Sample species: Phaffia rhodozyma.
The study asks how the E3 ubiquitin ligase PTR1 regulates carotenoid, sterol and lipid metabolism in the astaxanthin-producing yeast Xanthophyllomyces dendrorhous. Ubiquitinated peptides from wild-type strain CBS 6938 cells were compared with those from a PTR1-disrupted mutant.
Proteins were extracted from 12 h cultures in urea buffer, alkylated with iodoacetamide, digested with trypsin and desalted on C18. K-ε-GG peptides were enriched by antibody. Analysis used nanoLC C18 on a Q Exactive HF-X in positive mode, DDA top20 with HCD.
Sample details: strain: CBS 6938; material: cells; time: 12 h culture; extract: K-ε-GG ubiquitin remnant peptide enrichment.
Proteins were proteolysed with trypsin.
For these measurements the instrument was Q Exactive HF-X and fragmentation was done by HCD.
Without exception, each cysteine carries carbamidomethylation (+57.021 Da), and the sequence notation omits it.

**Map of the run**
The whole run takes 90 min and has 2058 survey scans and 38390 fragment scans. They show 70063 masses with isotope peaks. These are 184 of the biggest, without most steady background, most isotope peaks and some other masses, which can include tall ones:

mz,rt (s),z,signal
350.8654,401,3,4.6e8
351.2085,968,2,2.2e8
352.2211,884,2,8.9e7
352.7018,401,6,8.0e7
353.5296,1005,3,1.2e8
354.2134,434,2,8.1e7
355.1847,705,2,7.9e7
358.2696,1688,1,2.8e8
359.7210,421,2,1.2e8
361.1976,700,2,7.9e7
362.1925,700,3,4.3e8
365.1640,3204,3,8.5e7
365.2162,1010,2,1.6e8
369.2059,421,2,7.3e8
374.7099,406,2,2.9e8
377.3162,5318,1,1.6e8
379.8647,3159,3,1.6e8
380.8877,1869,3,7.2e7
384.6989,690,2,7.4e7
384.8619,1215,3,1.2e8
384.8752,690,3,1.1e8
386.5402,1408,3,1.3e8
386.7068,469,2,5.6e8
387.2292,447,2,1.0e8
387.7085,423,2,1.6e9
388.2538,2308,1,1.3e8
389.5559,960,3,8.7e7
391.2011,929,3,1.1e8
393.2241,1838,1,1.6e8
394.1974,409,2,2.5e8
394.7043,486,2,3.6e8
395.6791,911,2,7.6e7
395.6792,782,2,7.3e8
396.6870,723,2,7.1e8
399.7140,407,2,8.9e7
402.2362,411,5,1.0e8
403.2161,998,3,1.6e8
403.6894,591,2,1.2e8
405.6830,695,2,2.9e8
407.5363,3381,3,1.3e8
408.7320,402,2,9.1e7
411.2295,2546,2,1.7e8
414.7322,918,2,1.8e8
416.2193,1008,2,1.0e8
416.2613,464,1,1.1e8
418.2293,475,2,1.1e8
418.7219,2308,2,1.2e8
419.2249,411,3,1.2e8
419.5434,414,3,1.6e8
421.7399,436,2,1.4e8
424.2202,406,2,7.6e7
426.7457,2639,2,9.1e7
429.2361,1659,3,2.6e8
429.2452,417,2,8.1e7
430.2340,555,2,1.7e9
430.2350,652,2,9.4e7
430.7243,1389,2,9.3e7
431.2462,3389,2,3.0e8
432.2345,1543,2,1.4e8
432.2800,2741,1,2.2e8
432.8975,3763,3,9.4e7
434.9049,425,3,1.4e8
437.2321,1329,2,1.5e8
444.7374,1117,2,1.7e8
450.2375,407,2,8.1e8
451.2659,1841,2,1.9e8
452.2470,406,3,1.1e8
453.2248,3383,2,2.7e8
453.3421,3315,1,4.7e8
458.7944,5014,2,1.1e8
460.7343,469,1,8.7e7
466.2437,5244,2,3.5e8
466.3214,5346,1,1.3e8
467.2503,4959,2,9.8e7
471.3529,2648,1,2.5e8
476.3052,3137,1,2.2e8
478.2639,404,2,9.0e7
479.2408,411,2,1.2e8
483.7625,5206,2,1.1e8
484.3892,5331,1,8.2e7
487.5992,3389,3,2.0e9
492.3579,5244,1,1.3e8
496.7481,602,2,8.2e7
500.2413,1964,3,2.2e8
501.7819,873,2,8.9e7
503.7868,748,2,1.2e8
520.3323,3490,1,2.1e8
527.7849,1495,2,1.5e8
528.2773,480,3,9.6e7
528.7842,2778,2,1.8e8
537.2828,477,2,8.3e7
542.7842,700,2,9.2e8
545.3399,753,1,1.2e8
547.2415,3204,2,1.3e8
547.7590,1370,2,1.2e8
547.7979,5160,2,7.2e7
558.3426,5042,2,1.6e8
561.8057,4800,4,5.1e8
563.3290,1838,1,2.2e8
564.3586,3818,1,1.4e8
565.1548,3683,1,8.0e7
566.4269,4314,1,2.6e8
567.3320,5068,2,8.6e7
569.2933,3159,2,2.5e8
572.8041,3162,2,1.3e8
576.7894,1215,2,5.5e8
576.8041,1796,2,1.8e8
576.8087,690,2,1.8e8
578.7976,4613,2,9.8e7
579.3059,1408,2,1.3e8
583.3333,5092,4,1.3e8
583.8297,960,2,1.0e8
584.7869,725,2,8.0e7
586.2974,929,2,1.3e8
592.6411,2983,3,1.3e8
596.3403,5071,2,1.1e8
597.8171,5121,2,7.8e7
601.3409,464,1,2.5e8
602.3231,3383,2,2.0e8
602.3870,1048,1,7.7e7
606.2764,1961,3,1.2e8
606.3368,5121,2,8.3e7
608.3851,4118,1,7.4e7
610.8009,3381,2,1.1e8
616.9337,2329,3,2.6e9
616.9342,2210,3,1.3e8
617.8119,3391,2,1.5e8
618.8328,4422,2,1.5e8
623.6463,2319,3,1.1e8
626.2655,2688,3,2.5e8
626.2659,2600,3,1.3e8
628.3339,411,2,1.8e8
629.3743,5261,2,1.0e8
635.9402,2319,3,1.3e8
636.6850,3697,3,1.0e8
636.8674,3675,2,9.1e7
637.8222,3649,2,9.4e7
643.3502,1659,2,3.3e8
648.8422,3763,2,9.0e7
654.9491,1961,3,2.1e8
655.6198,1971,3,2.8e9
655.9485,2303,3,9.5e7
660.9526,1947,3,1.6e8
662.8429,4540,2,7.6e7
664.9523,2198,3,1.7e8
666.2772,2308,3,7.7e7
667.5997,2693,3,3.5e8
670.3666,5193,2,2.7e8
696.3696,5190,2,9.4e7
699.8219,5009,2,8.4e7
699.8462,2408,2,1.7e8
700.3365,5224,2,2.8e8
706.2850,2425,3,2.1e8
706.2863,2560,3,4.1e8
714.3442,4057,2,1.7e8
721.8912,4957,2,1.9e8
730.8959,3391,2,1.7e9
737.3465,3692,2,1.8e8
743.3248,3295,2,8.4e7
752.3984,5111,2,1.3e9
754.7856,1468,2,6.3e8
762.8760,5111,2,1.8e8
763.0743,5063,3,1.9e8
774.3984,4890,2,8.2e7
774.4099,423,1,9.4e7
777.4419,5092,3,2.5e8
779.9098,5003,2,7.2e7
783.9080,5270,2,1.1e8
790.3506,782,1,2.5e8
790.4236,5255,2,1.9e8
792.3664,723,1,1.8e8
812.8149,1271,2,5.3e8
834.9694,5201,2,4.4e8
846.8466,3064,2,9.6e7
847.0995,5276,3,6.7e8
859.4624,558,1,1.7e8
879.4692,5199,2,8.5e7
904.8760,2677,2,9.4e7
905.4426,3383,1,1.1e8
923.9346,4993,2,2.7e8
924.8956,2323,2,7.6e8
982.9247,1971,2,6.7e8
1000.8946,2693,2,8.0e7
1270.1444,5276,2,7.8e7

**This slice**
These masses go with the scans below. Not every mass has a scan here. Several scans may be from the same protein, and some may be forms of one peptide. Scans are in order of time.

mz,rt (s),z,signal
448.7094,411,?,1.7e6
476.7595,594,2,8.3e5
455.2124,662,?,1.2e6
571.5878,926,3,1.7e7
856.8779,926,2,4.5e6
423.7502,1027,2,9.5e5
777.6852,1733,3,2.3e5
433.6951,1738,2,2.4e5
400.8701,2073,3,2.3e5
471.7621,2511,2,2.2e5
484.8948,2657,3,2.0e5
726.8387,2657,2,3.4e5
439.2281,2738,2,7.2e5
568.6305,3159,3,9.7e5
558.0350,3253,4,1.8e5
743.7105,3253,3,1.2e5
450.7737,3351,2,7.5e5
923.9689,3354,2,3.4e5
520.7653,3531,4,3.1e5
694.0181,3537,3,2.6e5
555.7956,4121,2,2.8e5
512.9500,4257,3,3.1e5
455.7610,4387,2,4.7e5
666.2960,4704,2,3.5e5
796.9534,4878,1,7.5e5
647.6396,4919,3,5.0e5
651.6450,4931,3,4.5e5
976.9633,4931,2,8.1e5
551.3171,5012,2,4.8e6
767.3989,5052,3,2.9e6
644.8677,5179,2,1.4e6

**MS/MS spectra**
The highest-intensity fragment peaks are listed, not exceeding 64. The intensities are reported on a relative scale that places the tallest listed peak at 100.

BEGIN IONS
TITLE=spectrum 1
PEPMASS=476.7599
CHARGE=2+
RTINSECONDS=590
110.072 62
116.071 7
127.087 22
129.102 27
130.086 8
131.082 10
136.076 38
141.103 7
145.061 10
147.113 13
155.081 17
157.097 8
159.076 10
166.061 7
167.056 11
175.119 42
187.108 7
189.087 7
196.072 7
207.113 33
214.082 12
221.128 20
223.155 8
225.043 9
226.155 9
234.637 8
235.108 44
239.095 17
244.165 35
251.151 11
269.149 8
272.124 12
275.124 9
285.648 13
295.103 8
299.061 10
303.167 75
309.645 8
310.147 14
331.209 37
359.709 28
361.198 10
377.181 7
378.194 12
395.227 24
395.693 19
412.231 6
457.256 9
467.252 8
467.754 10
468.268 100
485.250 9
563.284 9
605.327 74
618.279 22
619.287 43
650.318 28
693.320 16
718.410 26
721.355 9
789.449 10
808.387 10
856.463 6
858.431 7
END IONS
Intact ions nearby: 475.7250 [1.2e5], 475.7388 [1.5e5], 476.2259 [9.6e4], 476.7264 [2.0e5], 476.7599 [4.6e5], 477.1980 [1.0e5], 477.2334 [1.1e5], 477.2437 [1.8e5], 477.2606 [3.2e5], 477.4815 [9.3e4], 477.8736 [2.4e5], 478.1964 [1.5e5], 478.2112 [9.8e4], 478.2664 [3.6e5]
Assigned peaks:
- y1 +R, 175.119
- y3 +GV, 331.209
- y4 +H, 468.268
- y4++, 234.637
- y5 +H, 605.327
- y5++, 303.167
- y6 +I, 718.410
- y6++, 359.709
- y7 +A, 789.449
- y7++, 395.227
- b2 +YA, 235.108
- b4 +IH, 485.250
- a2, 207.113
- a4, 457.256
- precursor-H2O++, 467.754
- int GV-CO, 129.102
- int GV, 157.097
- int IH-CO, 223.155
- int IH, 251.151
- int HH, 275.124
- imm. H, 110.072
- imm. Y, 136.076
Rank 1: YAIHHGVR
Probability correct: 99%
Source protein: Heat shock protein (A0A0F7SVV0, Phaffia rhodozyma)
Probable co-eluting peptide: GSSASSTMPK/2 at m/z 476.72, with b2 145.061, y1 147.113, y2 244.165, y5 563.284, y6 650.318, y7 721.355, y8 808.387

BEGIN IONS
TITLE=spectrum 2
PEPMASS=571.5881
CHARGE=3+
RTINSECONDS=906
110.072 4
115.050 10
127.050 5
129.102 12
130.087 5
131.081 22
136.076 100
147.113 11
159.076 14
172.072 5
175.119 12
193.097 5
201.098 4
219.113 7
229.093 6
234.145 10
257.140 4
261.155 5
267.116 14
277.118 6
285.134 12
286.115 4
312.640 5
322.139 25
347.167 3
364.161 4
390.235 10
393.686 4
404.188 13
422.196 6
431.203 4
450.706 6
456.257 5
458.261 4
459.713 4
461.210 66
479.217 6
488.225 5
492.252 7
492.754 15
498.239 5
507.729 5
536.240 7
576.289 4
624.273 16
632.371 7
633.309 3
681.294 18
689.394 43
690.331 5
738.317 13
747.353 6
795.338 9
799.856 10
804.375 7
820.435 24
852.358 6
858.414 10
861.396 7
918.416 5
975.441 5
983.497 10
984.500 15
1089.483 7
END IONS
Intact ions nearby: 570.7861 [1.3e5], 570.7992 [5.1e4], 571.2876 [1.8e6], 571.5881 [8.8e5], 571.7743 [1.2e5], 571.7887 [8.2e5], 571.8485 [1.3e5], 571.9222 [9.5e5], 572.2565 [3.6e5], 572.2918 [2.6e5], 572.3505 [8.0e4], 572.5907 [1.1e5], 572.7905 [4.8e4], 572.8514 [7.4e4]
Assigned peaks:
- y1 +K, 147.113
- y5, 624.273
- y5++, 312.640
- y6 +G, 681.294
- y7 +N, 795.338
- b6, 918.416
- b6++, 459.713
- b8 +NG, 1089.483
- y1-H2O, 129.102
- y1-NH3, 130.087
- b6-H2O++, 450.706
- b7-H2O++, 507.729
- b8-H2O++, 536.240
Rank 1: CLWEK(+114.04)SNGM(+15.99)SWGK
Probability correct: 65%
Other possibilities: CLWEKSNGM(+15.99)SWGK(+114.04) (prob. 25%)
These differ only in where the modification sits.
Source protein: Protein involved in vacuole import and degradation (A0A0F7SHV4, Phaffia rhodozyma)

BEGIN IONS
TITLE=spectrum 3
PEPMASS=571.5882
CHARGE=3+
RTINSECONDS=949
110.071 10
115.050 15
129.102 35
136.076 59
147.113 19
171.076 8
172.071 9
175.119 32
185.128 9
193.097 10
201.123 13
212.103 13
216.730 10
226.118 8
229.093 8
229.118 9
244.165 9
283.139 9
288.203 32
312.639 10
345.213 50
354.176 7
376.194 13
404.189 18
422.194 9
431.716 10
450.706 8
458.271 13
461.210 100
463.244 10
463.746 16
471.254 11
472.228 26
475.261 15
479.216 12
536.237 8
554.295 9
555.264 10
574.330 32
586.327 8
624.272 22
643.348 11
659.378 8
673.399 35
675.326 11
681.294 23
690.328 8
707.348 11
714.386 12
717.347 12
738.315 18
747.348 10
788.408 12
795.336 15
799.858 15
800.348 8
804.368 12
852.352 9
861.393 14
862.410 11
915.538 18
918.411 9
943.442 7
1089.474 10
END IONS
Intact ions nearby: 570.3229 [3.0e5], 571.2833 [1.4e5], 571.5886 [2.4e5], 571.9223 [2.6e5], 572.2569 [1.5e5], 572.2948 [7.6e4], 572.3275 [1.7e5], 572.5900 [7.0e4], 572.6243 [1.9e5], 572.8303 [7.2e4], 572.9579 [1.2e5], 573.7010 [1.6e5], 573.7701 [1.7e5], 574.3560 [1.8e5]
Assigned peaks:
- y1 +K, 147.113
- y5, 624.272
- y5++, 312.639
- y6 +G, 681.294
- y7 +N, 795.336
- b6, 918.411
- b8 +NG, 1089.474
- y1-H2O, 129.102
- b6-H2O++, 450.706
- b8-H2O++, 536.237
Rank 1: CLWEK(+114.04)SNGM(+15.99)SWGK
Probability correct: 90%
Source protein: Protein involved in vacuole import and degradation (A0A0F7SHV4, Phaffia rhodozyma)

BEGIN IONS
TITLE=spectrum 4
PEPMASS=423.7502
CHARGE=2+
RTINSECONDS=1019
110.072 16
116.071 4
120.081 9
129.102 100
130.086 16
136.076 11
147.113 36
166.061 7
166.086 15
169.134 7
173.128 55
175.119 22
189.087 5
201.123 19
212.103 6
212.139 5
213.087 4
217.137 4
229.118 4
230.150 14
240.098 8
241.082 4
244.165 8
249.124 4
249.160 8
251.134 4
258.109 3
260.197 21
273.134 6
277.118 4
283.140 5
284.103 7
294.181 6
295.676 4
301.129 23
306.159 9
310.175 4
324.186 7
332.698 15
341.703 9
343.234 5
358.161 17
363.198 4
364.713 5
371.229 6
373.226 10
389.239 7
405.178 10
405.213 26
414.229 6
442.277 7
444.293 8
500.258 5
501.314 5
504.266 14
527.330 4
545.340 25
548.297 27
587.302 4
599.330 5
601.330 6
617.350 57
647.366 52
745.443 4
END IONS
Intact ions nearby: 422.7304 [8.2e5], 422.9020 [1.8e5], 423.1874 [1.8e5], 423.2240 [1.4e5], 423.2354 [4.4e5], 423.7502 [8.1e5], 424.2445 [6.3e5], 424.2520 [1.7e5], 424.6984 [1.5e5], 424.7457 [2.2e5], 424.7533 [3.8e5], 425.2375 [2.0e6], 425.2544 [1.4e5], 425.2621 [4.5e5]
Assigned peaks:
- y1 +K, 147.113
- y2 +L, 260.197
- y3 +E, 389.239
- y4 +D, 504.266
- y5 +I, 617.350
- y6 +K, 745.443
- y6++, 373.226
- b2 +TK, 230.150
- b3 +I, 343.234
- b5 +DE, 587.302
- y1-H2O, 129.102
- y1-NH3, 130.086
- y3-H2O, 371.229
- y6-NH3++, 364.713
- b2-H2O, 212.139
- int IDE, 358.161
Rank 1: TKIDELK
Probability correct: 99%
Source protein: Heat shock protein (A0A0F7SVV0, Phaffia rhodozyma)

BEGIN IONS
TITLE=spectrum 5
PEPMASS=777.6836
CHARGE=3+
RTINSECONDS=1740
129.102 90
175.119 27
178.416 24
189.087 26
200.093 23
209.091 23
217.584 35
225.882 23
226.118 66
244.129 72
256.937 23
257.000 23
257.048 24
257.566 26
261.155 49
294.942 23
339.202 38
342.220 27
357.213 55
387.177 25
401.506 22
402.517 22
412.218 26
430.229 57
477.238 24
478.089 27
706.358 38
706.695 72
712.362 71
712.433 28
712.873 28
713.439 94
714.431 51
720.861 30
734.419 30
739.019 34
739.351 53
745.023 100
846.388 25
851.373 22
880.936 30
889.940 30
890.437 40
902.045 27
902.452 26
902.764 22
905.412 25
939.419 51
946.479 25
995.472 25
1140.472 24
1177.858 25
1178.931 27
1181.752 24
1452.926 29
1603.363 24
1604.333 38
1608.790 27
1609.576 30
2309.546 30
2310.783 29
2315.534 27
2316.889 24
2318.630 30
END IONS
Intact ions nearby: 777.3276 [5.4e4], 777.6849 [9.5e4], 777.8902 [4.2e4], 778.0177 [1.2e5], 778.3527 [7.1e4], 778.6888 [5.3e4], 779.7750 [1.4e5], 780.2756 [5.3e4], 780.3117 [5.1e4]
Assigned peaks: no ion series assigned
Rank 1: none found

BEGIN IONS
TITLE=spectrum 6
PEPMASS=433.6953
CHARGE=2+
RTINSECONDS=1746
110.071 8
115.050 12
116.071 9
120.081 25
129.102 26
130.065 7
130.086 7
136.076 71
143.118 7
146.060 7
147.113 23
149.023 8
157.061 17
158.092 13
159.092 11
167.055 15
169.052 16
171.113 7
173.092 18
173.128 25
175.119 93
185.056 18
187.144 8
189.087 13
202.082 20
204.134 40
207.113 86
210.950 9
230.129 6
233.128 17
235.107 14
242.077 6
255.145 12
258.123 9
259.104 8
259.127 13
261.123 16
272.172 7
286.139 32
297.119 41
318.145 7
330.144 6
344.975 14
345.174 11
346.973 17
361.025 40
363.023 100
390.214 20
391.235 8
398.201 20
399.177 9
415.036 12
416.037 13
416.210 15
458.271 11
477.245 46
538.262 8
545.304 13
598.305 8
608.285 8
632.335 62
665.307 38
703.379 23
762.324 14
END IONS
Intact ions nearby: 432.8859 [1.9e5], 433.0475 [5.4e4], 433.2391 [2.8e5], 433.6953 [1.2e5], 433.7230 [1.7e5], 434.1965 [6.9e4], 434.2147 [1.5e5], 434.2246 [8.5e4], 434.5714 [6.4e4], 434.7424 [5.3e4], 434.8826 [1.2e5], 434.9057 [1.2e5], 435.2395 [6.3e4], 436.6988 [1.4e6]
Assigned peaks:
- y1 +K, 147.113
- y2 +G, 204.134
- y3 +W, 390.214
- y4 +S, 477.245
- y5 +M, 608.285
- y6 +G, 665.307
- b2 +SN, 202.082
- b3 +G, 259.104
- y1-H2O, 129.102
- y1-NH3, 130.086
- y7-NH3, 762.324
- b2-NH3, 185.056
- b3-NH3, 242.077
- imm. W, 159.092
Rank 1: SNGMSWGK
Probability correct: 99%
Source protein: Protein involved in vacuole import and degradation (A0A0F7SHV4, Phaffia rhodozyma)

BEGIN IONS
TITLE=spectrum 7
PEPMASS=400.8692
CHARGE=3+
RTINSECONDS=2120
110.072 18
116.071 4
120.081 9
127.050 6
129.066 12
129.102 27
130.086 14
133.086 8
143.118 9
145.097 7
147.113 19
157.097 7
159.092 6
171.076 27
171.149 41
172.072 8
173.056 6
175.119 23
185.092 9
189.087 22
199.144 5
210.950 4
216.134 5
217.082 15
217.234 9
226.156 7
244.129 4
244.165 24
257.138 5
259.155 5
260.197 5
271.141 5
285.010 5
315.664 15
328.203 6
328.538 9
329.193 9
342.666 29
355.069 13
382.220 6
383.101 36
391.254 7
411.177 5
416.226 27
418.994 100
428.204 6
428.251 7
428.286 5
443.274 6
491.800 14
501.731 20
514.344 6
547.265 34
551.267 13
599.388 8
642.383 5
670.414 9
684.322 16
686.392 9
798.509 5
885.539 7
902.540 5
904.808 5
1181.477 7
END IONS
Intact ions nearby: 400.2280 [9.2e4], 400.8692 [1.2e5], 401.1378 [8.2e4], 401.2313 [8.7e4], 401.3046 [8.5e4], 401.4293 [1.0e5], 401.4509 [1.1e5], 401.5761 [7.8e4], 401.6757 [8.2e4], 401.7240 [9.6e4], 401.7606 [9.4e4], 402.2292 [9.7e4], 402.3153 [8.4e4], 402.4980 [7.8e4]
Assigned peaks:
- y1 +R, 175.119
- y3 +PG, 329.193
- y4 +S, 416.226
- y5 +M, 547.265
- y6 +H, 684.322
- y6++, 342.666
- y9++ +GNF, 501.731
- y10++ +V, 551.267
- b2 +VV, 199.144
- a2, 171.149
- int VGN, 271.141
- imm. H, 110.072
- imm. F, 120.081
Rank 1: VVGNFHMSPGR
Probability correct: 99%
Source protein: COPII vesicle protein (A0A0F7SHF2, Phaffia rhodozyma)

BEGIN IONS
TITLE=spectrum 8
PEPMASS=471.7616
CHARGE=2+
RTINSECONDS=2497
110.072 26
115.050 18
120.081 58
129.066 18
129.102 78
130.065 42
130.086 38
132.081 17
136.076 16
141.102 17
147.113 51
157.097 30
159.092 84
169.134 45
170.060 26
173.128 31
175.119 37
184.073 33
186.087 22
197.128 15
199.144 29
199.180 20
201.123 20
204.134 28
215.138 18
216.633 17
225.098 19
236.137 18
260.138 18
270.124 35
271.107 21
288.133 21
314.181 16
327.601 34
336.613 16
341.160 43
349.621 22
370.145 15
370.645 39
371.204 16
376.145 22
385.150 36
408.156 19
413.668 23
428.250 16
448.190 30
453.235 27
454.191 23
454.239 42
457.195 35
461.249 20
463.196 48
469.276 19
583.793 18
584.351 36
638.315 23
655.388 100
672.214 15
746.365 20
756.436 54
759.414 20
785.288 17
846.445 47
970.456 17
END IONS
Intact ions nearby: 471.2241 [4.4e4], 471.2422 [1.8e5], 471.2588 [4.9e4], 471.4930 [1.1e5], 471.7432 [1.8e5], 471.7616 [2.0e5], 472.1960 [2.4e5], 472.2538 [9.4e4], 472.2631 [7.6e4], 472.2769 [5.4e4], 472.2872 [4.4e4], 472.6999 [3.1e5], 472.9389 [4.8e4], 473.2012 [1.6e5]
Assigned peaks:
- y1 +R, 175.119
- y4++ +PAQ, 236.137
- y5 +I, 584.351
- y6 +A, 655.388
- y7 +T, 756.436
- b2 +WT, 288.133
- b2-H2O, 270.124
- b3-H2O, 341.160
- b4-H2O, 454.239
- a2, 260.138
- imm. W, 159.092
Rank 1: WTAIPAQR
Probability correct: 99%
Source protein: Heat shock protein (A0A0F7SVV0, Phaffia rhodozyma)

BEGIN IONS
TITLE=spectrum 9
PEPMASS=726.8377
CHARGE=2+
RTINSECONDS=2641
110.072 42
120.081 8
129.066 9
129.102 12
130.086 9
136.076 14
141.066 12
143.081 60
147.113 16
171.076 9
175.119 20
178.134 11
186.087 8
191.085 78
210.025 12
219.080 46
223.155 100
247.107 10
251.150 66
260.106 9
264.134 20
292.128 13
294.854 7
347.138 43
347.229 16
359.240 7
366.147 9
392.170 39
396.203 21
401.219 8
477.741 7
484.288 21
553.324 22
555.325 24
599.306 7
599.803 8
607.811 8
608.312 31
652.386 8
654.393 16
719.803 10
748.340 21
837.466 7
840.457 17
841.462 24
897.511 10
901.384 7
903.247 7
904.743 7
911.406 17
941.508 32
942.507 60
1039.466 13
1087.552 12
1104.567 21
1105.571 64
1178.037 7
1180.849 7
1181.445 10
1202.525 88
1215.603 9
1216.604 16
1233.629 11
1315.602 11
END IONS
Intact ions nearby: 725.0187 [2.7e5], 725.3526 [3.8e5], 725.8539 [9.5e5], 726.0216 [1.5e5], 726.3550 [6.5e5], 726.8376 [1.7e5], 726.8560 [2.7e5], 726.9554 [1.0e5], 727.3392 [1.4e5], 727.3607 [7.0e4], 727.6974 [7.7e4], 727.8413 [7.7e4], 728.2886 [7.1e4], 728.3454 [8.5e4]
Assigned peaks:
- y1 +R, 175.119
- y3 +GC, 392.170
- y7, 748.340
- y8 +Y, 911.406
- y9 +Q, 1039.466
- y10 +Y, 1202.525
- y11 +I, 1315.602
- b2 +HI, 251.150
- b3-H2O, 396.203
- a2, 223.155
- int YGA, 292.128
- imm. H, 110.072
- imm. Y, 136.076
Rank 1: HIYQYGALDGCR
Probability correct: 99%
Source protein: Early meiotic induction protein 1 (A0A0F7SKY5, Phaffia rhodozyma)

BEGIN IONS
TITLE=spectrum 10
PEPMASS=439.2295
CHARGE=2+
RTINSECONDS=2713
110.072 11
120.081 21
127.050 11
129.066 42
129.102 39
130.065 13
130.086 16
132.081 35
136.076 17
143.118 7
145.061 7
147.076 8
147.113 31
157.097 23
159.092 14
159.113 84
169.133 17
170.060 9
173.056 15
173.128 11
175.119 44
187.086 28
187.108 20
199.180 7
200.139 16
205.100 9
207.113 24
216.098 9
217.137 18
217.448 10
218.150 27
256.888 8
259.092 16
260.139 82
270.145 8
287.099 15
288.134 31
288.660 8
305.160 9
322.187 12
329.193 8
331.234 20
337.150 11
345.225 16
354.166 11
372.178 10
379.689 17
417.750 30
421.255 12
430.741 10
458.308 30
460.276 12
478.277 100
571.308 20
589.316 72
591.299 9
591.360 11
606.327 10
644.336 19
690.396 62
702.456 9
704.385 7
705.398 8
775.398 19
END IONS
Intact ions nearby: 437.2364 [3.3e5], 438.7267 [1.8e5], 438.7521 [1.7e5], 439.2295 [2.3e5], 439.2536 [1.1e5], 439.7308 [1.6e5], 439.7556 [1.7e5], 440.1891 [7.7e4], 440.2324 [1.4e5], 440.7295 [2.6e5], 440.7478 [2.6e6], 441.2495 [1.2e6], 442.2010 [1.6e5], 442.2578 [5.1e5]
Assigned peaks:
- y1 +R, 175.119
- y2 +F, 322.187
- y3 +V, 421.255
- y4 +G, 478.277
- y5 +I, 591.360
- y6 +N, 705.398
- b2 +GD, 173.056
- b3 +N, 287.099
- y2-NH3, 305.160
- a2, 145.061
- imm. F, 120.081
Rank 1: GDNIGVFR
Probability correct: 98%
Source protein: Protein involved in vacuole import and degradation (A0A0F7SHV4, Phaffia rhodozyma)

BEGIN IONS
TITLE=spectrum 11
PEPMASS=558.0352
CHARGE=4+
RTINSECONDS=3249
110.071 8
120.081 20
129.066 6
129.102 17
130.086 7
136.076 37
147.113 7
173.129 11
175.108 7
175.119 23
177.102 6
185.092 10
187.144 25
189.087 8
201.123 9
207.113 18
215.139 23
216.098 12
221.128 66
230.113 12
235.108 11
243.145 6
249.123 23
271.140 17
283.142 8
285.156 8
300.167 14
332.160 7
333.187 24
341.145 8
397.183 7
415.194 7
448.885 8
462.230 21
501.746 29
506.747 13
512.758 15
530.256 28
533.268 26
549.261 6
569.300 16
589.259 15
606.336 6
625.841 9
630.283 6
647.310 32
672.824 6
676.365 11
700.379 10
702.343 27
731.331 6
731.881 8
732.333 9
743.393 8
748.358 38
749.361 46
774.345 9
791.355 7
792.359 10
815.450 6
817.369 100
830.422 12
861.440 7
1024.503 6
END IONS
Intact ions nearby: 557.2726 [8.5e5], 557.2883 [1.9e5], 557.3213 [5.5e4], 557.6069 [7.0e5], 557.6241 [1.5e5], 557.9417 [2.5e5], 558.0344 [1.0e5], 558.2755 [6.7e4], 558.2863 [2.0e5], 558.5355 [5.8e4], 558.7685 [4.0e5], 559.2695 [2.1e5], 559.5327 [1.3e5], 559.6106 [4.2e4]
Assigned peaks:
- y1 +R, 175.119
- y5, 606.336
- y6 +H, 743.393
- y7 +S, 830.422
- y9 +GH, 1024.503
- y9++, 512.758
- y10++ +I, 569.300
- y11++ +L, 625.841
- y12++ +T, 676.365
- b2 +YA, 235.108
- y13-NH3++, 731.881
- b7-H2O, 732.333
- a2, 207.113
- int NGI, 285.156
- int TGQQ, 415.194
- imm. H, 110.071
- imm. F, 120.081
- imm. Y, 136.076
Rank 1: YAQTTGQQTLIGHSHNGIFR
Probability correct: 90%
Source protein: Protein involved in vacuole import and degradation (A0A0F7SHV4, Phaffia rhodozyma)
Probable co-eluting peptide: TFTTQETITNAESAR/3 at m/z 557.27, with b2 249.123, y3 333.187, y4 462.230, y5 533.268, y6 647.310, y7 748.358, y8 861.440

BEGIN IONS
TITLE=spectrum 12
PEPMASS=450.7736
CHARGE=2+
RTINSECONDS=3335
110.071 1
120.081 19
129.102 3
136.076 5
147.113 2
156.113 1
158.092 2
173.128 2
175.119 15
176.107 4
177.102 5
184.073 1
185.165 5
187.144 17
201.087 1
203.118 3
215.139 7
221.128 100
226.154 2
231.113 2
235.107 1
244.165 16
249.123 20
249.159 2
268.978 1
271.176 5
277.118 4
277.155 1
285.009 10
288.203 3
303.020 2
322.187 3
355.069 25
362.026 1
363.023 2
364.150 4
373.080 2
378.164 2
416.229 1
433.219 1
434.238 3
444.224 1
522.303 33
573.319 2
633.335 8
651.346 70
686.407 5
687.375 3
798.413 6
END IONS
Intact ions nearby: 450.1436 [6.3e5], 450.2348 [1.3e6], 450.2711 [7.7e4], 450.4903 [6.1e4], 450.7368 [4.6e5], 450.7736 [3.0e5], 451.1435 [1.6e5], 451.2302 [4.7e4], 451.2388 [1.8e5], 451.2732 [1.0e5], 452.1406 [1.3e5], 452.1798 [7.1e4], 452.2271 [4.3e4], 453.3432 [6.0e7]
Assigned peaks:
- y1 +K, 147.113
- y2 +P, 244.165
- y5 +TID, 573.319
- y6 +L, 686.407
- b2 +TL, 215.139
- y1-H2O, 129.102
- y2-H2O, 226.154
- a2, 187.144
Rank 1: TLLTIDPK
Probability correct: 90%
Source protein: Uncharacterized conserved protein (A0A0F7SJI9, Phaffia rhodozyma)
Probable co-eluting peptide: TFEAYIR/2 at m/z 450.23, with y1 175.119, b2 249.123, y2 288.203, b3 378.164, y4 522.303, y5 651.346, y6 798.413

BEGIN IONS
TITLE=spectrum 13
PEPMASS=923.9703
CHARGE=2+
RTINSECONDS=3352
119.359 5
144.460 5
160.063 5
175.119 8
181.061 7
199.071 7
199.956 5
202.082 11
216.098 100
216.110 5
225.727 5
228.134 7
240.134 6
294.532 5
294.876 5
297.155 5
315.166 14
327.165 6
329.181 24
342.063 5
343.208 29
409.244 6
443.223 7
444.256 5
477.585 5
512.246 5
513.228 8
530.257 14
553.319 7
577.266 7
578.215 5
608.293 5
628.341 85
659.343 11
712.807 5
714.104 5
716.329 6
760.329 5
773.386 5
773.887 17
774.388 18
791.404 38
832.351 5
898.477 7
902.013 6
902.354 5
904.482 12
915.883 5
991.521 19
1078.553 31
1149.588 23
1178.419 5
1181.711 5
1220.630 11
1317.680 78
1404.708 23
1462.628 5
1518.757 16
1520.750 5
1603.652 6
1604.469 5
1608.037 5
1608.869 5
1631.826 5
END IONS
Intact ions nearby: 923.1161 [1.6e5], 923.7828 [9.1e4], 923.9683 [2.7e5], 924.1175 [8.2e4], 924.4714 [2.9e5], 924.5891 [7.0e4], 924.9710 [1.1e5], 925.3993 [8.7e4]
Assigned peaks:
- y1 +R, 175.119
- y3 +PA, 343.208
- y4 +T, 444.256
- y6 +PS, 628.341
- y7 +Y, 791.404
- y8 +I, 904.482
- y9 +S, 991.521
- y10 +S, 1078.553
- y11 +A, 1149.588
- y12 +A, 1220.630
- y13 +P, 1317.680
- y13++, 659.343
- y14 +S, 1404.708
- y15 +N, 1518.757
- y16 +L, 1631.826
- b2 +SQ, 216.098
- b3 +L, 329.181
- b4 +N, 443.223
- b5 +S, 530.257
- b2-NH3, 199.071
- b5-H2O, 512.246
- b5-NH3, 513.228
- int NS, 202.082
- int LN, 228.134
- int PAA, 240.134
- int LNS-H2O, 297.155
- int LNS, 315.166
- int SPAA, 327.165
Rank 1: SQLNSPAASSIYPSTPAR
Probability correct: 99%
Source protein: Protein involved in vacuole import and degradation (A0A0F7SHV4, Phaffia rhodozyma)

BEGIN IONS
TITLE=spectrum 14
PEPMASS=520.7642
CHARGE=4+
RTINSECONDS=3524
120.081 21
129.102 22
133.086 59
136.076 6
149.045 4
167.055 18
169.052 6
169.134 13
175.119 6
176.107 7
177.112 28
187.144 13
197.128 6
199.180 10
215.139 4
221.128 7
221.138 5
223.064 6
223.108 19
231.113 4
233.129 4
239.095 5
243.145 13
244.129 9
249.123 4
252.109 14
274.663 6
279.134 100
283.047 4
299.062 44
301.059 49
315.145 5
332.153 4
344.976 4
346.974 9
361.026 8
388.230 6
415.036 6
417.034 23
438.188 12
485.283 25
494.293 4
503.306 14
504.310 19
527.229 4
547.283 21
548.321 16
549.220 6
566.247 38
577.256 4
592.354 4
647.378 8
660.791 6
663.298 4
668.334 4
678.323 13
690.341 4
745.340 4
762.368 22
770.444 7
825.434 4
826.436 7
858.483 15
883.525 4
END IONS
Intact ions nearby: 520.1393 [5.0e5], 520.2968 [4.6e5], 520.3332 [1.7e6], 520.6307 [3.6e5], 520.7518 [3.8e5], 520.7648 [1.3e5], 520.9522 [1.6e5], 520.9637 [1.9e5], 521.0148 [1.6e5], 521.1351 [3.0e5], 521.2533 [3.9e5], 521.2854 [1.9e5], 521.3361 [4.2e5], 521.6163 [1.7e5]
Assigned peaks:
- y1 +R, 175.119
- y4 +PYL, 548.321
- y4++, 274.663
- b11++, 660.791
- y7-NH3, 858.483
- a2, 223.108
- imm. Y, 136.076
Rank 1: SYQLNSHHTHDLVPYLR
Probability correct: 90%
Source protein: COPII vesicle protein (A0A0F7SHF2, Phaffia rhodozyma)

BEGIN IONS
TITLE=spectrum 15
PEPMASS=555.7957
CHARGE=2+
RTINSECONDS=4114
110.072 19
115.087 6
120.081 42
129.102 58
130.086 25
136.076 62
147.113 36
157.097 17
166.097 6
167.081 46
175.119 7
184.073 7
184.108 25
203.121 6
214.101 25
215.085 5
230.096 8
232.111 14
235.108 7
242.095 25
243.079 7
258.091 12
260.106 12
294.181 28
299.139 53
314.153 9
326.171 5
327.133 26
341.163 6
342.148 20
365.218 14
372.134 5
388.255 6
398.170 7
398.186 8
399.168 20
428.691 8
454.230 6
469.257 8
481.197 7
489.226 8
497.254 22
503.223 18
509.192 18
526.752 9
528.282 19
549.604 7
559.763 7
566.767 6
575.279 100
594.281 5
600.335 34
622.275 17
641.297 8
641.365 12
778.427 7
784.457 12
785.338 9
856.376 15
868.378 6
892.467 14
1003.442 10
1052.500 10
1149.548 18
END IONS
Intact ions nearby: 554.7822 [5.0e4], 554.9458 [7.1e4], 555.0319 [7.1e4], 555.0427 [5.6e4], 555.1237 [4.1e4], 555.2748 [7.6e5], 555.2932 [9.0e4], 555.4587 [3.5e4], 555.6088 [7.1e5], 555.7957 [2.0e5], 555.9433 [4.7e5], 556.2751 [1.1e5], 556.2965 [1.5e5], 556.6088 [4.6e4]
Assigned peaks:
- y1 +K, 147.113
- y3 +LQ, 388.255
- y5 +PD, 600.335
- y7 +AI, 784.457
- b2 +YY, 327.133
- b3 +A, 398.170
- y1-H2O, 129.102
- y1-NH3, 130.086
- a2, 299.139
- int IPD, 326.171
- int PDLQ, 454.230
- imm. Y, 136.076
Rank 1: YYAIPDLQK
Probability correct: 99%
Source protein: Heat shock protein (A0A0F7SVV0, Phaffia rhodozyma)

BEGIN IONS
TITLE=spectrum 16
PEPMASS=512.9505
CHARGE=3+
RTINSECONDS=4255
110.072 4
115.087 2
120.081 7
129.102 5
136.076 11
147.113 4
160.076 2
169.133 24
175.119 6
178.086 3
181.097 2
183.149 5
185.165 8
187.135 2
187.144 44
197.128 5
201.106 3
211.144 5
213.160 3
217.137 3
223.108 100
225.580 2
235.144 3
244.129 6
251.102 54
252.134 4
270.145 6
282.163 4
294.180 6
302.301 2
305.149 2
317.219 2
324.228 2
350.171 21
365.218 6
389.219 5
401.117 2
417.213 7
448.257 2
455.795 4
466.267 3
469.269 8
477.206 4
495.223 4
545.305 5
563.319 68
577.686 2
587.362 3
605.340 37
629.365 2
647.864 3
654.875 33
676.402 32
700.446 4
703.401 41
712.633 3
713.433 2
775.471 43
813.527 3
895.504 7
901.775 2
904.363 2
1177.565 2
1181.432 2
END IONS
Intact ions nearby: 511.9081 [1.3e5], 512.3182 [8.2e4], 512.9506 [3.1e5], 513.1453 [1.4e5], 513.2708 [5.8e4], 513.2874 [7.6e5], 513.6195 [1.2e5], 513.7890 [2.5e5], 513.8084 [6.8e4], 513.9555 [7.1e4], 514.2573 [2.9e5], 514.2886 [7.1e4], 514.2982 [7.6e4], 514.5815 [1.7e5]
Assigned peaks:
- y1 +R, 175.119
- y7, 895.504
- y7++, 448.257
- y10++ +GTR, 605.340
- y11++ +V, 654.875
- y12++ +P, 703.401
- y12+++, 469.269
- a2, 201.106
- imm. Y, 136.076
Rank 1: MPVGTRPYLYLAR
Probability correct: 90%
Source protein: 4-hydroxybenzoate polyprenyltransferase, mitochondrial (A0A0F7SEN1, Phaffia rhodozyma)
Probable co-eluting peptide: SYVIPTAFK/2 at m/z 513.29, with y1 147.113, b2 251.102, y2 294.180, b3 350.171, y3 365.218, y4 466.267, y5 563.319, y6 676.402, y7 775.471

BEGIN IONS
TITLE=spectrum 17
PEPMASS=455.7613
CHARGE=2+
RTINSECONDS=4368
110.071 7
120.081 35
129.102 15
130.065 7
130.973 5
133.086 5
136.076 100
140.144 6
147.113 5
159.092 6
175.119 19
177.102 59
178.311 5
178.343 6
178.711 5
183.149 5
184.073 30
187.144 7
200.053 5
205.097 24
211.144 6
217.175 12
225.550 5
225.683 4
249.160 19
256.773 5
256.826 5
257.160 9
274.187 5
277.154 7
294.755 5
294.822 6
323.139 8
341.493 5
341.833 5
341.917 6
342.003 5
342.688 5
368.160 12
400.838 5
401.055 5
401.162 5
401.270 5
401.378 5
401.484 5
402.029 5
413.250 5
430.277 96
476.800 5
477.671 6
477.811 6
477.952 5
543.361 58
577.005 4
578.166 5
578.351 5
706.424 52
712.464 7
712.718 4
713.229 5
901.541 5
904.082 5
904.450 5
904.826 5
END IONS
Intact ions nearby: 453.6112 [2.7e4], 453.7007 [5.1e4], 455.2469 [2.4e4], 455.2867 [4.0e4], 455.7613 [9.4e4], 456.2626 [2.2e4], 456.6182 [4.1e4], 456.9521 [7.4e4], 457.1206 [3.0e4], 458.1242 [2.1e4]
Assigned peaks:
- y1 +R, 175.119
- y2 +V, 274.187
- y4 +GV, 430.277
- y5 +L, 543.361
- y6 +Y, 706.424
- b2 +GF, 205.097
- b3 +Y, 368.160
- y2-NH3, 257.160
- y4-NH3, 413.250
- a2, 177.102
- int YL-CO, 249.160
- int YL, 277.154
- imm. F, 120.081
- imm. Y, 136.076
Rank 1: GFYLGVVR
Probability correct: 98%
Source protein: Uncharacterized conserved protein (A0A0F7SJI9, Phaffia rhodozyma)

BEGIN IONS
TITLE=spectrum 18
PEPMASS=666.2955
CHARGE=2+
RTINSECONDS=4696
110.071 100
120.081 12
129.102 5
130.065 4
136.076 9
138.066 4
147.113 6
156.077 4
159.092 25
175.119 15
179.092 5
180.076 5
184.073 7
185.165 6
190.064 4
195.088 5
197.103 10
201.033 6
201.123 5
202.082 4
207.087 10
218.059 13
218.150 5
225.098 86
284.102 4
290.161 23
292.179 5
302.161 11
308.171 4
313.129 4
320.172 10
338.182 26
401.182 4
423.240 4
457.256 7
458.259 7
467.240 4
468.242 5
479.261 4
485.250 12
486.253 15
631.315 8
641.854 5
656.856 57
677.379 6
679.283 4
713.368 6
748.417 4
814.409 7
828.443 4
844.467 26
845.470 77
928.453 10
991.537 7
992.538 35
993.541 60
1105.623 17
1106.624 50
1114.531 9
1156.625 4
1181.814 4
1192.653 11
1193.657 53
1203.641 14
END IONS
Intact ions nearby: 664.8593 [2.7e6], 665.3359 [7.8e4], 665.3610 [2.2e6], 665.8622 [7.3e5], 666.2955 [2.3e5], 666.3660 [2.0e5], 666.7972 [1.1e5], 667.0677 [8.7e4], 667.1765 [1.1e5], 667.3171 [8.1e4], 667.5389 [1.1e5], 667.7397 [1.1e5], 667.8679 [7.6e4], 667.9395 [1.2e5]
Assigned peaks:
- y1 +K, 147.113
- y2 +A, 218.150
- y4 +NF, 479.261
- y6 +SF, 713.368
- y7 +T, 814.409
- y8 +N, 928.453
- y9 +W, 1114.531
- b2 +GC, 218.059
- y1-H2O, 129.102
- y2-NH3, 201.123
- a2, 190.064
- imm. F, 120.081
- imm. W, 159.092
Rank 1: GCWNTSFNFAK
Probability correct: 90%
Source protein: Uncharacterized conserved protein (A0A0F7SJI9, Phaffia rhodozyma)
Probable co-eluting peptide: HSIFPAGPSFIR/2 at m/z 664.86, with y1 175.119, b2 225.098, b3 338.182, b4 485.250, y8 844.467, y9 991.537

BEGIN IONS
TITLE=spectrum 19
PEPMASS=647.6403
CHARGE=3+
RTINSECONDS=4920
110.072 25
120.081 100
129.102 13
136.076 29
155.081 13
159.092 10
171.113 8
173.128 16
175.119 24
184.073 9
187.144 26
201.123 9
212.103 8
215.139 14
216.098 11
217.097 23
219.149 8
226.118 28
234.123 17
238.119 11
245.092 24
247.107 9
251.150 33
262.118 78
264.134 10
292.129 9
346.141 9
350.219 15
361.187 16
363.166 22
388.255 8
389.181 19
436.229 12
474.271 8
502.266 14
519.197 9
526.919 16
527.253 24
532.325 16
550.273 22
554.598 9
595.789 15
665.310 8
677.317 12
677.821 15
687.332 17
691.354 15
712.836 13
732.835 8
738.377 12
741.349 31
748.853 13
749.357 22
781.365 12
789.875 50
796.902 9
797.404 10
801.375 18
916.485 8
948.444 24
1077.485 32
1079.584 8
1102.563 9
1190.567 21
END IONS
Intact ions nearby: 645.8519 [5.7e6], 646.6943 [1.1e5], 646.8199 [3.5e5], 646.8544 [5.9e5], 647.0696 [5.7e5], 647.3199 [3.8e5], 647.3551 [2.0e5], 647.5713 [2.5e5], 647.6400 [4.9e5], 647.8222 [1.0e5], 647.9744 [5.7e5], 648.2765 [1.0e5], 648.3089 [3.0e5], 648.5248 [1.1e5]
Assigned peaks:
- y1 +R, 175.119
- y3 +FN, 436.229
- y4 +N, 550.273
- y5 +H, 687.332
- y6 +N, 801.375
- y7 +F, 948.444
- y8 +E, 1077.485
- y9 +L, 1190.567
- y9++, 595.789
- y10++ +Y, 677.317
- y11++ +A, 712.836
- y12++ +G, 741.349
- y13++ +P, 789.875
- y13+++, 526.919
- b2 +FN, 262.118
- b3 +T, 363.166
- y12-NH3++, 732.835
- y13-NH3++, 781.365
- b2-NH3, 245.092
- b3-NH3, 346.141
- a2, 234.123
- int PG, 155.081
- int NT, 216.098
- int PGA, 226.118
- int GAY, 292.129
- int PGAY, 389.181
- int PGAYL, 502.266
- imm. H, 110.072
- imm. F, 120.081
- imm. Y, 136.076
- y13+++ 13C, 527.253
- y10++ 13C, 677.821
Rank 1: FNTPGAYLEFNHNFNR
Probability correct: 99%
Source protein: Protein involved in vacuole import and degradation (A0A0F7SHV4, Phaffia rhodozyma)

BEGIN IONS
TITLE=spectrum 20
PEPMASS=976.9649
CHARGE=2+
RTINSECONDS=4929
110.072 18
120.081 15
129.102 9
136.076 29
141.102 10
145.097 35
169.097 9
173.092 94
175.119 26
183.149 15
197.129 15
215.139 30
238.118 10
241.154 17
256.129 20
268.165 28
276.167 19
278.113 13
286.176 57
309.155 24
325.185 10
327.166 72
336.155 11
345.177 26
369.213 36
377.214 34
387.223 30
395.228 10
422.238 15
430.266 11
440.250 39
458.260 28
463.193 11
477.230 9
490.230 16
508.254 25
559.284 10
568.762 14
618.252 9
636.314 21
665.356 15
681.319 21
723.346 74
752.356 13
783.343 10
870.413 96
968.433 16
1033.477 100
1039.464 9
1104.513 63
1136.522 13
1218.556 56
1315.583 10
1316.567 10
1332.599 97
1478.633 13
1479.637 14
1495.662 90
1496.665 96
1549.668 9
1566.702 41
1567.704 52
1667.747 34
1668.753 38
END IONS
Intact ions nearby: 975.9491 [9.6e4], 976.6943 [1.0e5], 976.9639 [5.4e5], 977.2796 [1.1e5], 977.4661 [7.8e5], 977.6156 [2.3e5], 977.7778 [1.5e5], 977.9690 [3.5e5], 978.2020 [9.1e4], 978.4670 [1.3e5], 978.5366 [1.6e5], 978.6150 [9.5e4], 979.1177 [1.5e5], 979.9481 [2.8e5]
Assigned peaks:
- y1 +R, 175.119
- y2 +T, 276.167
- y3 +T, 377.214
- y4 +M, 508.254
- y5 +Q, 636.314
- y6 +S, 723.346
- y7 +F, 870.413
- y8 +Y, 1033.477
- y9 +A, 1104.513
- y10 +N, 1218.556
- y11 +N, 1332.599
- y12 +Y, 1495.662
- y13 +A, 1566.702
- y14 +T, 1667.747
- b2 +TA, 173.092
- b3 +I, 286.176
- b4 +T, 387.223
- b5 +A, 458.260
- y11-NH3, 1315.583
- y12-NH3, 1478.633
- y13-NH3, 1549.668
- b3-H2O, 268.165
- b4-H2O, 369.213
- b5-H2O, 440.250
- a2, 145.097
- a5, 430.266
- int IT-H2O, 197.129
- int IT, 215.139
- int YN, 278.113
- int TAY, 336.155
- int AYNN, 463.193
- imm. F, 120.081
- imm. Y, 136.076
- y12-NH3 13C, 1479.637
- y12 13C, 1496.665
- y13 13C, 1567.704
- y14 13C, 1668.753
Rank 1: TAITAYNNAYFSQMTTR
Probability correct: 99%
Source protein: Uncharacterized conserved protein (A0A0F7SJI9, Phaffia rhodozyma)

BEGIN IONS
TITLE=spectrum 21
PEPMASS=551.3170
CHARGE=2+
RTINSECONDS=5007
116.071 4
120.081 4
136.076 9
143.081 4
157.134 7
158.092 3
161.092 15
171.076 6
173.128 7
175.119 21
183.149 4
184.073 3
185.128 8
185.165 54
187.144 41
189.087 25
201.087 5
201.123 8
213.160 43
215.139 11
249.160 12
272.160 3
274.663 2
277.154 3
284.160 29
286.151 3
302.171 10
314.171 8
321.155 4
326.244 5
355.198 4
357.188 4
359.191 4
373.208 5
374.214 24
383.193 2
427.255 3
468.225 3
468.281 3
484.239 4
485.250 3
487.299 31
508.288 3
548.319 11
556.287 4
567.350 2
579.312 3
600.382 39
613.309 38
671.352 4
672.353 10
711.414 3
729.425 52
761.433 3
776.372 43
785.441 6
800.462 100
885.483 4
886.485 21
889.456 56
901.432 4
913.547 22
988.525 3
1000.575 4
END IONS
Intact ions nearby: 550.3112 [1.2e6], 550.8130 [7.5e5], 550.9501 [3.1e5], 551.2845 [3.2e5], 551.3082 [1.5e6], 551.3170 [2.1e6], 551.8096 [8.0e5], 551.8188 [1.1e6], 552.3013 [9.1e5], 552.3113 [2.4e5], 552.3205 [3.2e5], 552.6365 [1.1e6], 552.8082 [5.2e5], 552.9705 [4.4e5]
Assigned peaks:
- y1 +R, 175.119
- y3 +AQ, 374.214
- y4 +L, 487.299
- y5 +L, 600.382
- y6 +E, 729.425
- y7 +A, 800.462
- y8 +I, 913.547
- y9 +S, 1000.575
- b2 +TS, 189.087
- b3 +I, 302.171
- b4 +A, 373.208
- y1-NH3, 158.092
- y2-NH3, 286.151
- y3-NH3, 357.188
- y6-H2O, 711.414
- b2-H2O, 171.076
- b3-H2O, 284.160
- b4-H2O, 355.198
- b5-H2O, 484.239
- a2, 161.092
- int IA-CO, 157.134
- int SI-CO, 173.128
- int IA, 185.128
- int AE, 201.087
- int SI, 201.123
- int SIA, 272.160
- int IAE, 314.171
- int IAEL, 427.255
Rank 1: TSIAELLAQR
Probability correct: 99%
Source protein: Heat shock protein (A0A0F7SVV0, Phaffia rhodozyma)

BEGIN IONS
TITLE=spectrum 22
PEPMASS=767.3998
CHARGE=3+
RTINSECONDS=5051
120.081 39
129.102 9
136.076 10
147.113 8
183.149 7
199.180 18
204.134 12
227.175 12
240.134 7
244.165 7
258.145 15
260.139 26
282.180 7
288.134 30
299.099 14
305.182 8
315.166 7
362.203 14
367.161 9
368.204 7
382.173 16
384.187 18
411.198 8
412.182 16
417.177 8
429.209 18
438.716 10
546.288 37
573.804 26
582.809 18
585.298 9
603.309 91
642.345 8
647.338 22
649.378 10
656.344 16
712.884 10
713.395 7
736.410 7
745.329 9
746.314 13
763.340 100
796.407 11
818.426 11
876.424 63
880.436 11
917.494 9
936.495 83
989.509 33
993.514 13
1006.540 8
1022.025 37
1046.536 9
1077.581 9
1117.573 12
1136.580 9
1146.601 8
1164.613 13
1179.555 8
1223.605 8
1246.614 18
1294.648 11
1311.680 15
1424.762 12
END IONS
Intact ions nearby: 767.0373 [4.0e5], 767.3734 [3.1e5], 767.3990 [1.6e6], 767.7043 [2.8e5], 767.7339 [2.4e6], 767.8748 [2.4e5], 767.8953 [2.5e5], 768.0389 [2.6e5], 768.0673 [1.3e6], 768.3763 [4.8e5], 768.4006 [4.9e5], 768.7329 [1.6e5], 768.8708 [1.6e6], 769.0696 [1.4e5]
Assigned peaks:
- y1 +K, 147.113
- y2 +G, 204.134
- y3 +T, 305.182
- y4 +G, 362.203
- y6 +PS, 546.288
- y7 +G, 603.309
- y8 +C, 763.340
- y8++, 382.173
- y9 +L, 876.424
- y9++, 438.716
- y10 +L, 989.509
- y11 +F, 1136.580
- y12 +S, 1223.605
- y13 +A, 1294.648
- y18++, 936.495
- y19++ +N, 993.514
- y20++ +G, 1022.025
- b3 +SGL, 258.145
- b4 +G, 315.166
- b5 +N, 429.209
- b8 +PNR, 796.407
- b10 +PI, 1006.540
- b11 +A, 1077.581
- b12 +S, 1164.613
- b12++, 582.809
- b13 +F, 1311.680
- b13++, 656.344
- b14 +L, 1424.762
- b14++, 712.884
- y1-H2O, 129.102
- y7-H2O, 585.298
- y8-H2O, 745.329
- y8-NH3, 746.314
- b3-H2O, 240.134
- b5-H2O, 411.198
- b5-NH3, 412.182
- b12-H2O, 1146.601
- b12-H2O++, 573.804
- b13-H2O++, 647.338
- int LL-CO, 199.180
- int LL, 227.175
- int PIA, 282.180
- int PNR, 368.204
- int PNRPIA, 649.378
- imm. F, 120.081
Rank 1: SGLGNPNRPIASFLLCGPSGTGK
Probability correct: 99%
Source protein: Heat shock protein (A0A0F7SVV0, Phaffia rhodozyma)

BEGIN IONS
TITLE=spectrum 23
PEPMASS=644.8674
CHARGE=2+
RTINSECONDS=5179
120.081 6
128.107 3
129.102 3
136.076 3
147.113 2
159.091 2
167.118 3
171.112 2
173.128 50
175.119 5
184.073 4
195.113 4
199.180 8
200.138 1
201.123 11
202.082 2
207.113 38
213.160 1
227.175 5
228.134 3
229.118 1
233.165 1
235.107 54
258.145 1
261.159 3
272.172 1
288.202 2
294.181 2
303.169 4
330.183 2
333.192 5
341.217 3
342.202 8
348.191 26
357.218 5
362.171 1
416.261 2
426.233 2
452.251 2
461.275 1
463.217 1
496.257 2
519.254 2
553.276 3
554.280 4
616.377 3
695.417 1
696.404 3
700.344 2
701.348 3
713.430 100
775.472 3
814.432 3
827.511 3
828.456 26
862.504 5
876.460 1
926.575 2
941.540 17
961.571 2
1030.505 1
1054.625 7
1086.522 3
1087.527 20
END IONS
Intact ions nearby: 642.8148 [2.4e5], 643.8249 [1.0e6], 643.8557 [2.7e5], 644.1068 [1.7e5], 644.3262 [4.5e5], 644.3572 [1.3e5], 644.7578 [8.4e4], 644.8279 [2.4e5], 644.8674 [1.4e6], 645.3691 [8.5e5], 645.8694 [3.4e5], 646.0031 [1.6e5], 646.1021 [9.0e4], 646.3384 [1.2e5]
Assigned peaks:
- y1 +R, 175.119
- y2 +I, 288.202
- y3 +Q, 416.261
- y5 +SL, 616.377
- y6 +P, 713.430
- y6++, 357.218
- y7 +D, 828.456
- y8 +L, 941.540
- y9 +L, 1054.625
- b2 +SF, 235.107
- b3 +L, 348.191
- b4 +L, 461.275
- y6-H2O, 695.417
- y6-NH3, 696.404
- b3-H2O, 330.183
- a2, 207.113
- int LL-CO, 199.180
- int LL, 227.175
- int LD, 229.118
- int FL-CO, 233.165
- int FL, 261.159
- int LLD, 342.202
- int PSLQ, 426.233
- imm. F, 120.081
Rank 1: SFLLDPSLQIR
Probability correct: 99%
Source protein: Protein involved in vacuole import and degradation (A0A0F7SHV4, Phaffia rhodozyma)
Probable co-eluting peptide: TVGSELFGYWK/2 at m/z 643.82, with y1 147.113, b2 201.123, b3 258.145, y2 333.192, y3 496.257, y4 553.276, y5 700.344, y9 1086.522

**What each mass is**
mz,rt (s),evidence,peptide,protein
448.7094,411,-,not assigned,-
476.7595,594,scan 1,YAIHHGVR,Heat shock protein (A0A0F7SVV0)
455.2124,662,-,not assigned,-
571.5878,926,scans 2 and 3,CLWEK(+114.04)SNGM(+15.99)SWGK,Protein involved in vacuole import and degradation (A0A0F7SHV4)
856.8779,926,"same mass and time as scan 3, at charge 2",CLWEK(+114.04)SNGM(+15.99)SWGK,Protein involved in vacuole import and degradation (A0A0F7SHV4)
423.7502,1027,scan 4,TKIDELK,Heat shock protein (A0A0F7SVV0)
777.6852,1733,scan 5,not assigned,-
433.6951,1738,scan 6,SNGMSWGK,Protein involved in vacuole import and degradation (A0A0F7SHV4)
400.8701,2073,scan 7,VVGNFHMSPGR,COPII vesicle protein (A0A0F7SHF2)
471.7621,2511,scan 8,WTAIPAQR,Heat shock protein (A0A0F7SVV0)
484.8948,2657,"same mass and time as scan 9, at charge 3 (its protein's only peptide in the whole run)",HIYQYGALDGCR,Early meiotic induction protein 1 (A0A0F7SKY5) (rests on one peptide)
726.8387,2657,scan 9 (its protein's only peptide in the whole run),HIYQYGALDGCR,Early meiotic induction protein 1 (A0A0F7SKY5) (rests on one peptide)
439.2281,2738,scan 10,GDNIGVFR,Protein involved in vacuole import and degradation (A0A0F7SHV4)
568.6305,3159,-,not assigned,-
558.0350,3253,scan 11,YAQTTGQQTLIGHSHNGIFR,Protein involved in vacuole import and degradation (A0A0F7SHV4)
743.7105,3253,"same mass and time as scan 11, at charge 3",YAQTTGQQTLIGHSHNGIFR,Protein involved in vacuole import and degradation (A0A0F7SHV4)
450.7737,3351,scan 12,TLLTIDPK,Uncharacterized conserved protein (A0A0F7SJI9)
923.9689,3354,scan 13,SQLNSPAASSIYPSTPAR,Protein involved in vacuole import and degradation (A0A0F7SHV4)
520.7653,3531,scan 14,SYQLNSHHTHDLVPYLR,COPII vesicle protein (A0A0F7SHF2)
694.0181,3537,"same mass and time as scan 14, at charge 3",SYQLNSHHTHDLVPYLR,COPII vesicle protein (A0A0F7SHF2)
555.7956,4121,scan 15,YYAIPDLQK,Heat shock protein (A0A0F7SVV0)
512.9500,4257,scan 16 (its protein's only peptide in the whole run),MPVGTRPYLYLAR,"4-hydroxybenzoate polyprenyltransferase, mitochondrial (A0A0F7SEN1) (rests on one peptide)"
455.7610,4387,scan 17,GFYLGVVR,Uncharacterized conserved protein (A0A0F7SJI9)
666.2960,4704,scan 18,GCWNTSFNFAK,Uncharacterized conserved protein (A0A0F7SJI9)
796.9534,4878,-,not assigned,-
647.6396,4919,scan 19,FNTPGAYLEFNHNFNR,Protein involved in vacuole import and degradation (A0A0F7SHV4)
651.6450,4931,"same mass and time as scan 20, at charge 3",TAITAYNNAYFSQMTTR,Uncharacterized conserved protein (A0A0F7SJI9)
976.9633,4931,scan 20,TAITAYNNAYFSQMTTR,Uncharacterized conserved protein (A0A0F7SJI9)
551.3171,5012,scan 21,TSIAELLAQR,Heat shock protein (A0A0F7SVV0)
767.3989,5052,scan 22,SGLGNPNRPIASFLLCGPSGTGK,Heat shock protein (A0A0F7SVV0)
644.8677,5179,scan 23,SFLLDPSLQIR,Protein involved in vacuole import and degradation (A0A0F7SHV4)

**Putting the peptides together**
- Scans 1, 4, 8, 15, 21 and 22: 6 peptides of Heat shock protein (A0A0F7SVV0, Phaffia rhodozyma). These scans cover residues 229-238, 376-383, 496-502, 522-530, 566-573 and 612-634 of its 908 residues.
- Scans 2, 3, 6, 10, 11, 13, 19 and 23: 7 peptides of Protein involved in vacuole import and degradation (A0A0F7SHV4, Phaffia rhodozyma). These scans cover residues 77-87, 187-204, 408-436, 533-540 and 620-639 of its 877 residues.
- Scans 7 and 14: 2 peptides of COPII vesicle protein (A0A0F7SHF2, Phaffia rhodozyma). These scans cover residues 210-237 of its 420 residues.
- Scans 12, 17, 18 and 20: 4 peptides of Uncharacterized conserved protein (A0A0F7SJI9, Phaffia rhodozyma). These scans cover residues 174-181, 364-371, 380-390 and 625-641 of its 755 residues.